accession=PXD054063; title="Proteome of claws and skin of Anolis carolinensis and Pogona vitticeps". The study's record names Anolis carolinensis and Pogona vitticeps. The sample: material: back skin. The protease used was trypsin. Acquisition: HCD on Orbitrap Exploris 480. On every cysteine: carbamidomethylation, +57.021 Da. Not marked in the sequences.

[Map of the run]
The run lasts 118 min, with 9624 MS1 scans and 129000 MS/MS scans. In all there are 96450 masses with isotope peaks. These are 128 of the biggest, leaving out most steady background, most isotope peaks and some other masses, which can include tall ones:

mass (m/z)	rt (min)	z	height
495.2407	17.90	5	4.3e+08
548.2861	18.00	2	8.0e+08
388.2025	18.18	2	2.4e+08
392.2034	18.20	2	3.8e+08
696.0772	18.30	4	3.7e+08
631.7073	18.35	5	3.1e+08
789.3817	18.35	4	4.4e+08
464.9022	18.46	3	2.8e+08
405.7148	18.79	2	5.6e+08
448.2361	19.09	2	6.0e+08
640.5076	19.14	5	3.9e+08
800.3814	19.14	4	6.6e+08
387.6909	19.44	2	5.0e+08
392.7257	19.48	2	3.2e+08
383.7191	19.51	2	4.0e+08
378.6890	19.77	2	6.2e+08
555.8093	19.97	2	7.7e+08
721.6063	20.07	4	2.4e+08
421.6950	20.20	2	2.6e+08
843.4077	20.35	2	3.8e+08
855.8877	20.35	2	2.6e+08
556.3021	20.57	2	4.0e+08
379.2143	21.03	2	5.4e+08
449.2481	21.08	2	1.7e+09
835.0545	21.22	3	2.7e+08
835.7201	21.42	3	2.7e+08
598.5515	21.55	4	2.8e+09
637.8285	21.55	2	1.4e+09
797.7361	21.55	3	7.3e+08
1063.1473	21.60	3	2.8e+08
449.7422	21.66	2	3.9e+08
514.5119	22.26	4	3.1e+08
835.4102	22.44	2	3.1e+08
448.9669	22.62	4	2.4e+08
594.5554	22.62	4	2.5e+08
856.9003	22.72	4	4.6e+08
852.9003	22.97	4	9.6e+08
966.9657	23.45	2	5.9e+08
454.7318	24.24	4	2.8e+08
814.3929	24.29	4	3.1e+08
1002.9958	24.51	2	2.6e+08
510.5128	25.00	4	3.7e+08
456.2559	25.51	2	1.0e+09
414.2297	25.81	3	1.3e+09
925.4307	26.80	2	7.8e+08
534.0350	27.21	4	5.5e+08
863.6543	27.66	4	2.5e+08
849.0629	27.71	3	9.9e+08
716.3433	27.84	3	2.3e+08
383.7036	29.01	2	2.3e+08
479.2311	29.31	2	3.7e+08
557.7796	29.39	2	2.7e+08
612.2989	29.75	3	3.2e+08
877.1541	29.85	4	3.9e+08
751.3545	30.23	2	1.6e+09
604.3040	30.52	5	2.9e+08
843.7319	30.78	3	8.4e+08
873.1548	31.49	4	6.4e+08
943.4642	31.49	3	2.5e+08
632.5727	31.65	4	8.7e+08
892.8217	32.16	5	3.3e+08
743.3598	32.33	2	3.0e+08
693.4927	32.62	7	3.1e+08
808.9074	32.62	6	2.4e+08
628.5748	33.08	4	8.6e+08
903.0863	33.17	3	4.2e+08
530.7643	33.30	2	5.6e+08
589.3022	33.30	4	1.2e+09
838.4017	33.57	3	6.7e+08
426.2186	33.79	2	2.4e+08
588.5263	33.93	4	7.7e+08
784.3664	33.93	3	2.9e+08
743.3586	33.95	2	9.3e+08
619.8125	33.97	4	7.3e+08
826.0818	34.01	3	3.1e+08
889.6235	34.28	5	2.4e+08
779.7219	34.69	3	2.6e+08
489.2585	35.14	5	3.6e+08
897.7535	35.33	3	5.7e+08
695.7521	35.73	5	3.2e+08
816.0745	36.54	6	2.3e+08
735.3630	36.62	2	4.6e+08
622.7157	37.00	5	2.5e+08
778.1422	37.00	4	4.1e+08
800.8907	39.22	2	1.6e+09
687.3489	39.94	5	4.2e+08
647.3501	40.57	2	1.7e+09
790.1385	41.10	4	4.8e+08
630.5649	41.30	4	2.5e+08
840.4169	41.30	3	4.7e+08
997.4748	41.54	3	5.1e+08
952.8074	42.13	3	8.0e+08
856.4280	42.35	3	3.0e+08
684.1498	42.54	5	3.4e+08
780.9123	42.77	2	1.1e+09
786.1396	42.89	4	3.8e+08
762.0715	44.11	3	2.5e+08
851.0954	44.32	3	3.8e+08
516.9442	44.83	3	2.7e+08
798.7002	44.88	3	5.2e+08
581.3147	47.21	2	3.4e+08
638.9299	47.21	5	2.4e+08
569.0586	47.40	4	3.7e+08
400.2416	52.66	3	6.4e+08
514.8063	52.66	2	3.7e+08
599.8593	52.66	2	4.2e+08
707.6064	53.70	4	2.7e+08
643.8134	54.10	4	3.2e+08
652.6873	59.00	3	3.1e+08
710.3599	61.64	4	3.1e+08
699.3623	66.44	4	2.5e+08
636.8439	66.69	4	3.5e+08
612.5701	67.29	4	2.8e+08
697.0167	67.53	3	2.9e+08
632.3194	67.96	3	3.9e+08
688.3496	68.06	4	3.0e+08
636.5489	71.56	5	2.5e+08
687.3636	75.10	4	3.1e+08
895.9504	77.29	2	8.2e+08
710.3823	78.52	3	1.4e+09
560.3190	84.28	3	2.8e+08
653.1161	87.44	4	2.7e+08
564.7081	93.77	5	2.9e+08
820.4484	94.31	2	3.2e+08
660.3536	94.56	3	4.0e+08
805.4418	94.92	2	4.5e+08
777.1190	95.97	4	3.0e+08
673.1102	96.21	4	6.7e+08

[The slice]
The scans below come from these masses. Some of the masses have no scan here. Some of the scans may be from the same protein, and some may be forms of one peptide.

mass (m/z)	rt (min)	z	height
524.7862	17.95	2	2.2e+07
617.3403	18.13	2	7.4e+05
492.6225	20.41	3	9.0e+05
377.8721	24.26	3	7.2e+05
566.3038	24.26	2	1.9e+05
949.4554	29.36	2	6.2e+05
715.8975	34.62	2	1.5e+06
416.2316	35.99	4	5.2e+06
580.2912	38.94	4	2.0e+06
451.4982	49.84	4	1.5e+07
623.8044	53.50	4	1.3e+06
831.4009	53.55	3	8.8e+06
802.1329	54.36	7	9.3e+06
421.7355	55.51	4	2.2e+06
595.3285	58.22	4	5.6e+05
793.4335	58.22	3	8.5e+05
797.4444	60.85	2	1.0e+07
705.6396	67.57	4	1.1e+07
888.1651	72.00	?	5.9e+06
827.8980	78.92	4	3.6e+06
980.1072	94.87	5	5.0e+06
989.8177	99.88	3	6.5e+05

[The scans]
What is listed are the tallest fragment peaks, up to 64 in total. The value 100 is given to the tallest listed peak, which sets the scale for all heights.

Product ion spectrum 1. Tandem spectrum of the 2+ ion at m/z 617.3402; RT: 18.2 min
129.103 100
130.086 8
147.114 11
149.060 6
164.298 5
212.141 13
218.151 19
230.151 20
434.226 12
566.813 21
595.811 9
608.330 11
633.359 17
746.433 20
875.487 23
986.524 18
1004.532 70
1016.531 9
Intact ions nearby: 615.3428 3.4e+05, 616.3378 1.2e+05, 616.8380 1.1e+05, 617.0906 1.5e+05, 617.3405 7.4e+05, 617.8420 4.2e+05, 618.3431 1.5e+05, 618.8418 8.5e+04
What each peak is: y1+ (147.114) | y2+ (218.151) | y4+ (434.226) | y6+ (633.359) | y8+ (875.487) | y9+ (1004.532) | y10++ (566.813) | b2+ (230.151) | b9+ (1016.531) | y1-H2O+ (129.103) | y1-NH3+ (130.086) | y9-H2O+ (986.524) | b2-H2O+ (212.141) | prec-H2O++ (608.330)
Candidate: TKEELAKSEAK (0.99)
Source protein: a variant or close relative of Myosin-4-like (LOC110075058, A0ABM5FMB9)

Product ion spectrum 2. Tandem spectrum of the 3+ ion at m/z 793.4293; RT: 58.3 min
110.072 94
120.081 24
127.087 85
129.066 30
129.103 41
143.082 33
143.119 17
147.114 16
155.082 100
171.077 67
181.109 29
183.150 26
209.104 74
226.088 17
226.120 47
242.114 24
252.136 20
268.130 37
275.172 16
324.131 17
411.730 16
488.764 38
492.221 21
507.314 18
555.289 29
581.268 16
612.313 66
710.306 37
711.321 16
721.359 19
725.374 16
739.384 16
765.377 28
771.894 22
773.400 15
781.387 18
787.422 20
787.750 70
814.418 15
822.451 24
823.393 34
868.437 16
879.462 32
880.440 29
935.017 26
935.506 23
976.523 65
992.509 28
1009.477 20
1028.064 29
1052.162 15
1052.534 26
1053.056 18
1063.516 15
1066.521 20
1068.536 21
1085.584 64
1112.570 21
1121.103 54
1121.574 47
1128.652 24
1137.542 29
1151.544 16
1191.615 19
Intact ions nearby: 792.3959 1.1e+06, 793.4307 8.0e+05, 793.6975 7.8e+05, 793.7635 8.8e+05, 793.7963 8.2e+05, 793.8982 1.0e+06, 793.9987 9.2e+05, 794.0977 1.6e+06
What each peak is: y1+ (147.114) | y2+ (275.172) | y8++ (507.314) | y9+ (1128.652) | y16++ (935.017) | y18++ (1028.064) | y19++ (1085.584) | y20++ (1121.103) | b2+ (209.104) | b3+ (324.131) | b6+ (581.268) | b7+ (710.306) | b8+ (823.393) | b10+ (1009.477) | b19++ (1052.534) | y1-H2O+ (129.103) | y20-NH3++ (1112.570) | b5-H2O+ (492.221) | a2+ (181.109) | prec-H2O+++ (787.422) | prec-NH3+++ (787.750) | imm. H (110.072)
Candidate: HADSVAELGEQIDNLQRVKQK (0.90)
Source protein: a variant or close relative of Myosin-4-like (LOC110075058, A0ABM5FMB9)

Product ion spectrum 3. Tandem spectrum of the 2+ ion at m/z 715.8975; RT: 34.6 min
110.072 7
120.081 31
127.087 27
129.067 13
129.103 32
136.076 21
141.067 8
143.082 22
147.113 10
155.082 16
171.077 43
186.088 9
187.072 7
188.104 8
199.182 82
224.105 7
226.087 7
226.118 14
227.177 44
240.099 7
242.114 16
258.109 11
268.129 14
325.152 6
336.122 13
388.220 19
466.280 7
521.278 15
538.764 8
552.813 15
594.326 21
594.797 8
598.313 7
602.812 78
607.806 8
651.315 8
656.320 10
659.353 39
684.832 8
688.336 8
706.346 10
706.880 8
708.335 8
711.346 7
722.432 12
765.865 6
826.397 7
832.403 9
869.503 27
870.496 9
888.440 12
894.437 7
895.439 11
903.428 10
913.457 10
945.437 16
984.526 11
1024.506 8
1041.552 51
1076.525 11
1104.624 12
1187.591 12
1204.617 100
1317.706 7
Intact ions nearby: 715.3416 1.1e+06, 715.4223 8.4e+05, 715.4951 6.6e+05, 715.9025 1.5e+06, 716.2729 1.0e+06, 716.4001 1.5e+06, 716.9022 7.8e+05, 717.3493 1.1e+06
What each peak is: y1+ (147.113) | y3+ (466.280) | y5+ (722.432) | y6+ (869.503) | y7+ (984.526) | y8+ (1041.552) | y8++ (521.278) | y9+ (1204.617) | y9++ (602.812) | y10+ (1317.706) | y10++ (659.353) | b2+ (227.177) | y1-H2O+ (129.103) | y9-NH3+ (1187.591) | a2+ (199.182) | YGD internal (336.122) | imm. F (120.081) | imm. Y (136.076)
Candidate: IIYGDFKQRYK (0.99)
Source protein: a variant or close relative of Myosin-4-like (LOC110075058, A0ABM5FMB9)

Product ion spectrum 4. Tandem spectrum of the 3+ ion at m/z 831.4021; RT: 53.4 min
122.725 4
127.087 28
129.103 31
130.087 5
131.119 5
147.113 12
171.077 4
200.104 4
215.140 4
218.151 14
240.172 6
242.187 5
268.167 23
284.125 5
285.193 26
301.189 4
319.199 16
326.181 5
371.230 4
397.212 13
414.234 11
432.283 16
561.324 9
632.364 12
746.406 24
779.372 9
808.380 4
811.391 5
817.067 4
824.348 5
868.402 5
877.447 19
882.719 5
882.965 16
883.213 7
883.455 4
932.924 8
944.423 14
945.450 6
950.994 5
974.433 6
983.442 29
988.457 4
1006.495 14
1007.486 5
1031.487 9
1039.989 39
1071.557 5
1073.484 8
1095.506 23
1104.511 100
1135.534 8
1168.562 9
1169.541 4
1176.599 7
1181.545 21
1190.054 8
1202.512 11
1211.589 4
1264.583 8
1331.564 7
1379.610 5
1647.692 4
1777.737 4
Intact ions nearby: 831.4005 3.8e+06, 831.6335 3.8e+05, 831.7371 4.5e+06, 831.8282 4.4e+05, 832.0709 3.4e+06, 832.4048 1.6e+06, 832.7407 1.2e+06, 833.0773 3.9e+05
What each peak is: y1+ (147.113) | y2+ (218.151) | y3+ (319.199) | y4+ (432.283) | y5+ (561.324) | y6+ (632.364) | y7+ (746.406) | y8+ (877.447) | y9+ (1006.495) | y10+ (1135.534) | y11+ (1264.583) | y12+ (1379.610) | b13++ (808.380) | y1-H2O+ (129.103) | y1-NH3+ (130.087) | y3-H2O+ (301.189) | b10-NH3+ (1211.589)
Candidate: VKEQTERLEDEEEMNAELTAK (0.99)
Source protein: a variant or close relative of Myosin-4-like (LOC110075058, A0ABM5FMB9)

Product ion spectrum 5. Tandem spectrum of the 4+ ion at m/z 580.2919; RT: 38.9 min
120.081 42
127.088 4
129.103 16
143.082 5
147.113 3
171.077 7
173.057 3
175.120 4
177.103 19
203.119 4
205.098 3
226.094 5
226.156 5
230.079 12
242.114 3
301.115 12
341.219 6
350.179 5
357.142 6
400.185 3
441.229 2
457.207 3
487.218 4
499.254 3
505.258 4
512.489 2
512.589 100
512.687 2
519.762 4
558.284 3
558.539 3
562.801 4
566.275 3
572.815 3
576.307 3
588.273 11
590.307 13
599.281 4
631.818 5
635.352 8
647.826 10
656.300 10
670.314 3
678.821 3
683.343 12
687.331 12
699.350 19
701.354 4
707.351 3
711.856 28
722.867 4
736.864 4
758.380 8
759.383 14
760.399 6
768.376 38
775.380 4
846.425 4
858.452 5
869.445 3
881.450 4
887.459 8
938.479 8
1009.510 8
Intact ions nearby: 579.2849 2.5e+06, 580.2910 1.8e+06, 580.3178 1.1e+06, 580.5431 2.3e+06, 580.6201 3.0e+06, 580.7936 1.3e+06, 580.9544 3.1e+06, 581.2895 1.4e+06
What each peak is: y1+ (147.113) | y3+ (341.219) | y6+ (699.350) | y6++ (350.179) | y7+ (846.425) | b5+ (487.218) | b6+ (588.273) | b7+ (687.331) | b9+ (887.459) | b14++ (736.864) | y1-H2O+ (129.103) | y2-H2O+ (226.156) | y6-CH4SO+ (635.352) | y12-H2O++ (707.351) | b7-NH3+ (670.314) | b9-H2O+ (869.445) | b13-NH3++ (678.821) | GGD internal (230.079) | imm. F (120.081)
Candidate: KEGGDTVTVKDDQVFPM[+15.9949]NPPK (0.90)
Source protein: a variant or close relative of Myosin-4-like (LOC110075058, A0ABM5FMB9)

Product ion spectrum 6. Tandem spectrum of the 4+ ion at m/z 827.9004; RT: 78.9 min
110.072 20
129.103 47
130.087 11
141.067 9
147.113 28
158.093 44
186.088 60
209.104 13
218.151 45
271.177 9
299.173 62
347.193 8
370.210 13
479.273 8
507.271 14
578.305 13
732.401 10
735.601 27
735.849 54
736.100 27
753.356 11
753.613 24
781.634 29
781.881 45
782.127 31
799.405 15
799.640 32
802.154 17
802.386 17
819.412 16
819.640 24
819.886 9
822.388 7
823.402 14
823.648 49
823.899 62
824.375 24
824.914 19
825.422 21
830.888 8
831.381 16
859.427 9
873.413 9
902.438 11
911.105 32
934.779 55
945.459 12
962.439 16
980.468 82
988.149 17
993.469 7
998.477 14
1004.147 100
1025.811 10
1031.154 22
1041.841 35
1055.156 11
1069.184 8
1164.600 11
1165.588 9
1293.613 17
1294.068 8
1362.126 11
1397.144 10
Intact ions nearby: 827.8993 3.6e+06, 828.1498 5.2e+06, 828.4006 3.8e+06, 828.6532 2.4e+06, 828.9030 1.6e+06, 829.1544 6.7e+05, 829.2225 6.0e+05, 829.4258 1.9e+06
What each peak is: y1+ (147.113) | y2+ (218.151) | y3+ (347.193) | y13++ (824.914) | y15++ (962.439) | y21+++ (873.413) | y22+++ (911.105) | y23+++ (934.779) | y24+++ (980.468) | y25+++ (1004.147) | y25++++ (753.356) | y26+++ (1041.841) | y26++++ (781.634) | b2+ (186.088) | b3+ (299.173) | b4+ (370.210) | b5+ (507.271) | b6+ (578.305) | b15++ (830.888) | b22+++ (859.427) | b23+++ (902.438) | b24+++ (945.459) | b25+++ (988.149) | b26+++ (1031.154) | y1-H2O+ (129.103) | y1-NH3+ (130.087) | a2+ (158.093) | a3+ (271.177) | a5+ (479.273) | prec-H2O++++ (823.402) | prec-NH3++++ (823.648) | AH internal (209.104) | imm. H (110.072) | y25++++ 13C (753.613) | y26++++ 13C (781.881) | y26++++ 13C2 (782.127) | prec-NH3++++ 13C (823.899) | y13++ 13C (825.422)
Candidate: NALAHALQSARHDCDLLREQFEEEQEAK (0.99)
Source protein: a variant or close relative of Myosin-4-like (LOC110075058, A0ABM5FMB9)

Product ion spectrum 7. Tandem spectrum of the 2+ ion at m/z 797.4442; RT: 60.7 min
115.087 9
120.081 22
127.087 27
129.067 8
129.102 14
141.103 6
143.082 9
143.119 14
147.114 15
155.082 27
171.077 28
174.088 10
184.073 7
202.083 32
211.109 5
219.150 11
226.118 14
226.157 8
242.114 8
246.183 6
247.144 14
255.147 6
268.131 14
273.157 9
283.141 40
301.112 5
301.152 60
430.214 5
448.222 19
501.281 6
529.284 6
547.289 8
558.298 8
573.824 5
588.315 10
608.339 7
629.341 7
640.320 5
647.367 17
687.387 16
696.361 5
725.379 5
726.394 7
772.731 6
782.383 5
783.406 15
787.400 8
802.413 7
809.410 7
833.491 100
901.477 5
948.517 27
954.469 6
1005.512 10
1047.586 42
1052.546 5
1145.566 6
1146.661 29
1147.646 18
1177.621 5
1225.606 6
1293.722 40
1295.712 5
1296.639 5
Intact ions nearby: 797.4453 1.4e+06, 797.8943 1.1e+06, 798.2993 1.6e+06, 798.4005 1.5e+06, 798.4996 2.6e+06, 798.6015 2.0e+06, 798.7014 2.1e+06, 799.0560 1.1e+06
What each peak is: y1+ (147.114) | y2+ (246.183) | y5+ (608.339) | y7+ (833.491) | y8+ (948.517) | y9+ (1047.586) | y10+ (1146.661) | y10++ (573.824) | y11+ (1293.722) | y11++ (647.367) | b2+ (202.083) | b3+ (301.152) | b4+ (448.222) | b5+ (547.289) | y1-H2O+ (129.102) | b2-H2O+ (184.073) | b3-H2O+ (283.141) | b4-H2O+ (430.214) | b5-H2O+ (529.284) | a2+ (174.088) | a3+ (273.157) | VF-CO internal (219.150) | PK internal (226.157) | VF internal (247.144) | PKQSF internal (588.315) | PKQSFV internal (687.387) | imm. F (120.081)
Candidate: NSVFVVDPKQSFVK (0.99)
Source protein: a variant or close relative of Myosin-4-like (LOC110075058, A0ABM5FMB9)

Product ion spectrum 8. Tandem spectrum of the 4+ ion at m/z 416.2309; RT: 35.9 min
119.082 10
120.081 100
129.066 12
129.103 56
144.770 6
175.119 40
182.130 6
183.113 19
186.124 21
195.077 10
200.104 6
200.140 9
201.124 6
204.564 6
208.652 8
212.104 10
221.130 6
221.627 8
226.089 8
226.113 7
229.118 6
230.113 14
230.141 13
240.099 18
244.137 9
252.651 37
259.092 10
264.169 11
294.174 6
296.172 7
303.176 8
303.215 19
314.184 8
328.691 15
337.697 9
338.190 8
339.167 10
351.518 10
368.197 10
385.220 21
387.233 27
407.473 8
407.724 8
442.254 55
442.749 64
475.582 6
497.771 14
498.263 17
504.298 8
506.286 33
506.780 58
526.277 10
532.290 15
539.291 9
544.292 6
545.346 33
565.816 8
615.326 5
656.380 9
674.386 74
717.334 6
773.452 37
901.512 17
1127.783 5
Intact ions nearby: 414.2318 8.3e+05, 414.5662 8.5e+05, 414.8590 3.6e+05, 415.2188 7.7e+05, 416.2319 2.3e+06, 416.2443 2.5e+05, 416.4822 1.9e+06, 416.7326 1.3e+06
What each peak is: y1+ (175.119) | y2+ (303.215) | y3++ (208.652) | y4+ (545.346) | y5+ (674.386) | y5++ (337.697) | y6+ (773.452) | y6++ (387.233) | y7+ (901.512) | y9++ (565.816) | b2+ (186.124) | b3+ (314.184) | b4+ (385.220) | b5+ (532.290) | y3-NH3++ (200.140) | y4-H2O++ (264.169) | y5-H2O+ (656.380) | y5-H2O++ (328.691) | y7-H2O++ (442.254) | y7-NH3++ (442.749) | y8-H2O++ (506.286) | y8-NH3++ (506.780) | b3-H2O+ (296.172) | b4-NH3+ (368.197) | b6-H2O+ (615.326) | a5+ (504.298) | QA internal (200.104) | VE-CO internal (201.124) | TQ-H2O internal (212.104) | VE internal (229.118) | TQ internal (230.113) | EE internal (259.092) | imm. F (120.081)
Candidate: GKQAFTQQVEELKR (0.99)
Source protein: a variant or close relative of Myosin-4-like (LOC110075058, A0ABM5FMB9)

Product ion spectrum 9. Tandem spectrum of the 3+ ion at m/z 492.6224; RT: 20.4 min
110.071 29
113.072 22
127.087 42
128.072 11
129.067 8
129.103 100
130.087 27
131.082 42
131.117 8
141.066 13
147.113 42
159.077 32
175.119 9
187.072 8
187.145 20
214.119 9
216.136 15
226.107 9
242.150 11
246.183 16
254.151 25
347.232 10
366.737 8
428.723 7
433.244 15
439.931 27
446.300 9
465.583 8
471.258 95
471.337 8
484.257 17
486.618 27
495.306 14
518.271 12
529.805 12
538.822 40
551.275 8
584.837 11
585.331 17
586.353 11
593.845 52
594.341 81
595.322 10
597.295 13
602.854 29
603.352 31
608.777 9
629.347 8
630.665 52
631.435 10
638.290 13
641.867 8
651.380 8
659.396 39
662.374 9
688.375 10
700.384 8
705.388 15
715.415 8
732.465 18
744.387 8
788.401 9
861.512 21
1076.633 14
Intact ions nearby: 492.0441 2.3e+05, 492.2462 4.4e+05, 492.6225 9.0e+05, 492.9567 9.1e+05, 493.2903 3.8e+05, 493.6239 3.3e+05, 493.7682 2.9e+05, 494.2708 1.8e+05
What each peak is: y1+ (147.113) | y2+ (246.183) | y3+ (347.232) | y4+ (446.300) | y7+ (732.465) | y7++ (366.737) | y8+ (861.512) | y9++ (495.306) | y10+ (1076.633) | y10++ (538.822) | y11++ (602.854) | y12++ (659.396) | y12+++ (439.931) | b2+ (159.077) | b7+ (744.387) | y1-H2O+ (129.103) | y1-NH3+ (130.087) | y11-H2O++ (593.845) | y11-NH3++ (594.341) | b2-H2O+ (141.066) | b3-H2O+ (254.151) | a2+ (131.082) | prec-H2O+++ (486.618) | SK internal (216.136) | IQ internal (242.150) | y11++ 13C (603.352)
Candidate: GTIQSKETGKVTVK (0.99)
Source protein: a variant or close relative of Myosin-4-like (LOC110075058, A0ABM5FMB9)

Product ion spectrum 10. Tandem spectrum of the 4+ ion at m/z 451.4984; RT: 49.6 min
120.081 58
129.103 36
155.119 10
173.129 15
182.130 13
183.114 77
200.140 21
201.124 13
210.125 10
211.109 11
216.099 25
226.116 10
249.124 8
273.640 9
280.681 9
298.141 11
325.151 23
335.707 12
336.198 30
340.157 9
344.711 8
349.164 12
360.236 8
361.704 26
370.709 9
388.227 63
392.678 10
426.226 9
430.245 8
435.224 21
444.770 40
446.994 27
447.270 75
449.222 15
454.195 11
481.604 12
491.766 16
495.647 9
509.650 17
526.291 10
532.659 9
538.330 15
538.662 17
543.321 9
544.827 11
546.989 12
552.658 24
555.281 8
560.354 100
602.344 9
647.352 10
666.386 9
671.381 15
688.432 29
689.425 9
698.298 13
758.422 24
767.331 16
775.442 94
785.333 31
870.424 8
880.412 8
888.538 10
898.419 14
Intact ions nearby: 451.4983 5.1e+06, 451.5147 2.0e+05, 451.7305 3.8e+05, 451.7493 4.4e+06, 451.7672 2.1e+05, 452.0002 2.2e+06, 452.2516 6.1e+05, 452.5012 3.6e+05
What each peak is: y3+ (360.236) | y4+ (447.270) | y5+ (560.354) | y5++ (280.681) | y6++ (344.711) | y7+ (775.442) | y7++ (388.227) | y8+ (888.538) | y8++ (444.770) | y10++ (544.827) | y11++ (602.344) | y12++ (666.386) | y1-H2O+ (129.103) | y4-NH3+ (430.245) | y6-NH3+ (671.381) | y6-H2O++ (335.707) | y6-NH3++ (336.198) | y7-NH3+ (758.422) | b2-H2O+ (210.125) | b2-NH3+ (211.109) | b3-H2O+ (325.151) | b4-H2O+ (454.195) | b6-NH3+ (698.298) | b6-H2O++ (349.164) | b7-NH3+ (785.333) | b7-H2O++ (392.678) | b8-NH3+ (898.419) | b8-H2O++ (449.222) | a2+ (200.140) | prec-H2O++++ (446.994) | SL-CO internal (173.129) | SL-H2O internal (183.114) | SL internal (201.124) | SQ internal (216.099)
Candidate: QVDEKDSLISQLSRGK (0.99)
Source protein: a variant or close relative of Myosin-4-like (LOC110075058, A0ABM5FMB9)

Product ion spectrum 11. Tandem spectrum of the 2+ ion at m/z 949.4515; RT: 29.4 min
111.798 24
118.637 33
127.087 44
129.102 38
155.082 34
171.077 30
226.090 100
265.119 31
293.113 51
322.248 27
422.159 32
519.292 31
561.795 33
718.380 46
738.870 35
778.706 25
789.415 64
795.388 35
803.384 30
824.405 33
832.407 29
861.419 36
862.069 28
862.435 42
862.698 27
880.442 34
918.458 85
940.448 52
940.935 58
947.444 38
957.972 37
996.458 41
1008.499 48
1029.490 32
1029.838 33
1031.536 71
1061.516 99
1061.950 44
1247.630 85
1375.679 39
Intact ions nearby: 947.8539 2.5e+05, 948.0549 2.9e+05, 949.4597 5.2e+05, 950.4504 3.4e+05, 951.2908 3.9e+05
What each peak is: y4+ (519.292) | y6+ (718.380) | y7+ (789.415) | y8+ (918.458) | y9+ (1031.536) | y11+ (1247.630) | y12+ (1375.679) | y13++ (738.870) | y14++ (803.384) | b2+ (293.113) | b3+ (422.159) | a2+ (265.119) | prec-H2O++ (940.448) | prec-NH3++ (940.935)
Candidate: YEETQSELEAAQKESR (0.99)
Source protein: a variant or close relative of Myosin-4-like (LOC110075058, A0ABM5FMB9)

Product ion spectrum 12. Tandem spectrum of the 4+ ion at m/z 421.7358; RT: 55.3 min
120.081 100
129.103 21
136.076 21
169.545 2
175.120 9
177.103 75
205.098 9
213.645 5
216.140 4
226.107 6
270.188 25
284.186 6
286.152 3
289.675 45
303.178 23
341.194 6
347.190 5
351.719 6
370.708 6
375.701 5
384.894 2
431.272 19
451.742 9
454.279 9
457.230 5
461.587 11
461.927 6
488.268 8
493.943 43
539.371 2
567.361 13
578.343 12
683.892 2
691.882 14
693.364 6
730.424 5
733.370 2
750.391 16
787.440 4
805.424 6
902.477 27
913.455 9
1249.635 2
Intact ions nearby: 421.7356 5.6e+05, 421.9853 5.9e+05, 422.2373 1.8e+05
What each peak is: y1+ (175.120) | y2+ (303.178) | y3+ (431.272) | y3++ (216.140) | y4+ (578.343) | y4++ (289.675) | y5+ (693.364) | y5++ (347.190) | y6+ (750.391) | y6++ (375.701) | y7+ (913.455) | y7++ (457.230) | y11++ (691.882) | y11+++ (461.587) | y12+++ (493.943) | y12++++ (370.708) | b2+ (205.098) | y2-NH3+ (286.152) | y6-NH3+ (733.370) | y13-NH3++ (805.424) | a2+ (177.103) | PSR internal (341.194) | PSRI internal (454.279) | PSRII internal (567.361) | PSRIIY internal (730.424) | imm. F (120.081) | imm. Y (136.076)
Candidate: GFPSRIIYGDFKQR (0.90)
Source protein: a variant or close relative of Myosin-4-like (LOC110075058, A0ABM5FMB9)

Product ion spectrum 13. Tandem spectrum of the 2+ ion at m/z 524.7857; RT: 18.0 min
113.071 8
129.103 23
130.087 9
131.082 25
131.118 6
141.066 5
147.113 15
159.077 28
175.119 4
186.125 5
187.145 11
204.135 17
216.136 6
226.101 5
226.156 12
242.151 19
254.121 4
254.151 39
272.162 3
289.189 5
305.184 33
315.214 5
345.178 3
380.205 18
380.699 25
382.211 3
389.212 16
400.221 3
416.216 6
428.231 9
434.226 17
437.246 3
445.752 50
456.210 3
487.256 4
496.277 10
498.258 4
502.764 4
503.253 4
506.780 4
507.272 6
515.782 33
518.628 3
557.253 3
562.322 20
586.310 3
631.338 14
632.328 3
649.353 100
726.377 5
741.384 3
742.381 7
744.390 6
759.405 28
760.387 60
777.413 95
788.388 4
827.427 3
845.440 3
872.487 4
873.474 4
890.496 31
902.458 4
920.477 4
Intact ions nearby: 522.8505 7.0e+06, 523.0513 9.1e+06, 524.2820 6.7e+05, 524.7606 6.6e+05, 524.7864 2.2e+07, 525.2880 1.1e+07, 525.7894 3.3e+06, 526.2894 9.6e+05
Compared with scan 9, this peptide measures about 427.29 Da lighter. Recurring here: that scan's b2+, b7+ and y1+. Shifted by that mass, divided by the ion's charge: scan 9's y7+ to 305.184 (y3+ here), y8+ to 434.226 (y4+ here), y10+ to 649.353 (y6+ here), y11++ to 389.212 (y7++ here), y12++ to 445.752 (y8++ here).
What each peak is: y1+ (147.113) | y2+ (204.135) | y3+ (305.184) | y4+ (434.226) | y5+ (562.322) | y6+ (649.353) | y7+ (777.413) | y7++ (389.212) | y8+ (890.496) | y8++ (445.752) | y9++ (496.277) | b2+ (159.077) | b3+ (272.162) | b4+ (400.221) | b5+ (487.256) | b7+ (744.390) | b8+ (845.440) | b9+ (902.458) | y1-H2O+ (129.103) | y1-NH3+ (130.087) | y2-H2O+ (186.125) | y4-H2O+ (416.216) | y6-H2O+ (631.338) | y6-NH3+ (632.328) | y7-H2O+ (759.405) | y7-NH3+ (760.387) | y7-H2O++ (380.205) | y7-NH3++ (380.699) | y8-H2O+ (872.487) | y8-NH3+ (873.474) | b2-H2O+ (141.066) | b3-H2O+ (254.151) | b4-H2O+ (382.211) | b7-H2O+ (726.377) | b8-H2O+ (827.427) | a2+ (131.082) | prec-H2O++ (515.782) | SK internal (216.136) | IQ internal (242.151) | SKE internal (345.178)
Candidate: GTIQSKETGK (0.99)
Source protein: a variant or close relative of Myosin-4-like (LOC110075058, A0ABM5FMB9)

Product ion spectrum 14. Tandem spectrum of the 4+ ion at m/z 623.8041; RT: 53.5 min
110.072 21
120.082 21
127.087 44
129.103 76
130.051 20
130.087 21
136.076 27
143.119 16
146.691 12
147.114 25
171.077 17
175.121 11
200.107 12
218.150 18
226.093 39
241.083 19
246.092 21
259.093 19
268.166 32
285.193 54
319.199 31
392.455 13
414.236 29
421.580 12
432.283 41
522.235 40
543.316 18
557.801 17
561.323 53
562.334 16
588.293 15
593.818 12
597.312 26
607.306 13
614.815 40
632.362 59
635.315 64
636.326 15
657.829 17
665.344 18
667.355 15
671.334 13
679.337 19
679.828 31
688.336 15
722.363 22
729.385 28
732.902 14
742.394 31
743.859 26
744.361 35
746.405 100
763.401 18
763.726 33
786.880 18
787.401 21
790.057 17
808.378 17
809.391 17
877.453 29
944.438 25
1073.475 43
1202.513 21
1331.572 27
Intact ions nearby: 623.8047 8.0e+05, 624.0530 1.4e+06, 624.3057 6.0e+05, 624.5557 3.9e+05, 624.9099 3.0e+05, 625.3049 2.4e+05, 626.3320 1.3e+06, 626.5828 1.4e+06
The same neutral mass as scan 4, at another charge and at about the same time. Recurring here: that scan's y1+, y2+, y3+, y4+, y5+, y6+, y7+ and y8+.
What each peak is: y1+ (147.114) | y2+ (218.150) | y3+ (319.199) | y4+ (432.283) | y5+ (561.323) | y6+ (632.362) | y7+ (746.405) | y8+ (877.453) | b10++ (614.815) | b11++ (679.337) | b12++ (743.859) | b13++ (808.378) | y1-H2O+ (129.103) | y1-NH3+ (130.087) | y5-H2O+ (543.316) | y7-NH3+ (729.385) | b12++ 13C (744.361)
Candidate: VKEQTERLEDEEEMNAELTAK (0.99)
Source protein: a variant or close relative of Myosin-4-like (LOC110075058, A0ABM5FMB9)

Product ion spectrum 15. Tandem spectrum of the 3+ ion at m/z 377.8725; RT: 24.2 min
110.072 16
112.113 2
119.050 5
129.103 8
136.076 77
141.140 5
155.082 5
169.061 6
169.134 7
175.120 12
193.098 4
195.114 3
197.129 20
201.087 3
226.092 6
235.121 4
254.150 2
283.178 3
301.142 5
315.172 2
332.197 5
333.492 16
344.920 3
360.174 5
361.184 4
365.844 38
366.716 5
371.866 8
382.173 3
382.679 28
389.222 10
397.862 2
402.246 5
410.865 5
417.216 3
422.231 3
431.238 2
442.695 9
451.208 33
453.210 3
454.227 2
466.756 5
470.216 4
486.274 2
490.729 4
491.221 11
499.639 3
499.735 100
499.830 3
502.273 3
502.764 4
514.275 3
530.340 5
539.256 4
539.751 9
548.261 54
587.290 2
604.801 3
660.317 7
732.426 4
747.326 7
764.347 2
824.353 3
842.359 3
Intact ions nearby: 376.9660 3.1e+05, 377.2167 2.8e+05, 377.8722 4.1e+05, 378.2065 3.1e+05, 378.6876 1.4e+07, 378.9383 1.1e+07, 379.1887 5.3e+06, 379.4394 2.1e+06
What each peak is: y1+ (175.120) | y3+ (402.246) | y4+ (530.340) | y6+ (732.426) | y6++ (366.716) | y7++ (431.238) | y8++ (466.756) | y9++ (502.273) | y7-H2O++ (422.231) | b4-H2O+ (382.173) | b5-H2O+ (453.210) | prec-H2O+++ (371.866)
Candidate: QAAEAMKNLR (0.90)
Source protein: a variant or close relative of Myosin-4-like (LOC110075058, A0ABM5FMB9)

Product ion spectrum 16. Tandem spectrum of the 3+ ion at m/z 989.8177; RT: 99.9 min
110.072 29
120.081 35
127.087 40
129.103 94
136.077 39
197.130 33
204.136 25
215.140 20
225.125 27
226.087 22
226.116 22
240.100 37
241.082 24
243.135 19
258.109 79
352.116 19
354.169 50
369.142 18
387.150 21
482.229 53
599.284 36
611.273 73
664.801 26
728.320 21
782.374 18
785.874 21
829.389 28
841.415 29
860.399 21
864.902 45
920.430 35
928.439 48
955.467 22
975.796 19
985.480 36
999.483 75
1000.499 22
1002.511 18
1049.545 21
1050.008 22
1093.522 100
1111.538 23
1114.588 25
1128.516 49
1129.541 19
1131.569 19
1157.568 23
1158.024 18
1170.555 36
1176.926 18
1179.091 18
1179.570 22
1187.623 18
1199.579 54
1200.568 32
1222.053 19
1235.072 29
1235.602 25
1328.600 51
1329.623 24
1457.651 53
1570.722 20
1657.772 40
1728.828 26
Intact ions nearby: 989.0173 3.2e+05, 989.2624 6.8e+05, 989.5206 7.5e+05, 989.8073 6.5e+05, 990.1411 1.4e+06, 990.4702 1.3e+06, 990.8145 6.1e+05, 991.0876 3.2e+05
What each peak is: y2+ (204.136) | y5+ (599.284) | y6+ (728.320) | y7+ (841.415) | y8+ (928.439) | y9+ (999.483) | y10+ (1128.516) | y11+ (1199.579) | y12+ (1328.600) | y12++ (664.801) | y13+ (1457.651) | y14+ (1570.722) | y14++ (785.874) | y19++ (1050.008) | y1-H2O+ (129.103) | b2-NH3+ (225.125) | b3-NH3+ (354.169) | b4-NH3+ (482.229) | b5-NH3+ (611.273) | imm. H (110.072)
Candidate: QIEQEKIDLQTALEEAEASLEHEEGK (0.85)
Source protein: a variant or close relative of Myosin-4-like (LOC110075058, A0ABM5FMB9)

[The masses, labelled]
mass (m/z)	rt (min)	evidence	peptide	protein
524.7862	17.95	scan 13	GTIQSKETGK	a variant or close relative of Myosin-4-like (A0ABM5FMB9)
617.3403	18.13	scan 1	TKEELAKSEAK	a variant or close relative of Myosin-4-like (A0ABM5FMB9)
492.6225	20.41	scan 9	GTIQSKETGKVTVK	a variant or close relative of Myosin-4-like (A0ABM5FMB9)
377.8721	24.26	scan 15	QAAEAMKNLR	a variant or close relative of Myosin-4-like (A0ABM5FMB9)
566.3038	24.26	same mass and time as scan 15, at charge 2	QAAEAMKNLR	a variant or close relative of Myosin-4-like (A0ABM5FMB9)
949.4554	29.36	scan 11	YEETQSELEAAQKESR	a variant or close relative of Myosin-4-like (A0ABM5FMB9)
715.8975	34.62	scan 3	IIYGDFKQRYK	a variant or close relative of Myosin-4-like (A0ABM5FMB9)
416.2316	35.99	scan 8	GKQAFTQQVEELKR	a variant or close relative of Myosin-4-like (A0ABM5FMB9)
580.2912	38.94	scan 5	KEGGDTVTVKDDQVFPM[+15.9949]NPPK	a variant or close relative of Myosin-4-like (A0ABM5FMB9)
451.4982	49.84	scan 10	QVDEKDSLISQLSRGK	a variant or close relative of Myosin-4-like (A0ABM5FMB9)
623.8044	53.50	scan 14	VKEQTERLEDEEEMNAELTAK	a variant or close relative of Myosin-4-like (A0ABM5FMB9)
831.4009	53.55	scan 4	VKEQTERLEDEEEMNAELTAK	a variant or close relative of Myosin-4-like (A0ABM5FMB9)
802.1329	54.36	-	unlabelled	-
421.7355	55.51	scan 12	GFPSRIIYGDFKQR	a variant or close relative of Myosin-4-like (A0ABM5FMB9)
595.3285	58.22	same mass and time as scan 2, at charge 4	HADSVAELGEQIDNLQRVKQK	a variant or close relative of Myosin-4-like (A0ABM5FMB9)
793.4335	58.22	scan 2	HADSVAELGEQIDNLQRVKQK	a variant or close relative of Myosin-4-like (A0ABM5FMB9)
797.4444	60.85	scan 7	NSVFVVDPKQSFVK	a variant or close relative of Myosin-4-like (A0ABM5FMB9)
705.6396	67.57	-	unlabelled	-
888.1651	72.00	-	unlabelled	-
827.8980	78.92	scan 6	NALAHALQSARHDCDLLREQFEEEQEAK	a variant or close relative of Myosin-4-like (A0ABM5FMB9)
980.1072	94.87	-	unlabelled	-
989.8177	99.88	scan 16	QIEQEKIDLQTALEEAEASLEHEEGK	a variant or close relative of Myosin-4-like (A0ABM5FMB9)

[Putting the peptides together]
- Scans 1, 2, 3, 4, 5, 6, 7, 8, 9, 10, 11, 12, 13, 14, 15 and 16: 15 peptides of Myosin-4-like (LOC110075058, A0ABM5FMB9) or of its close relatives.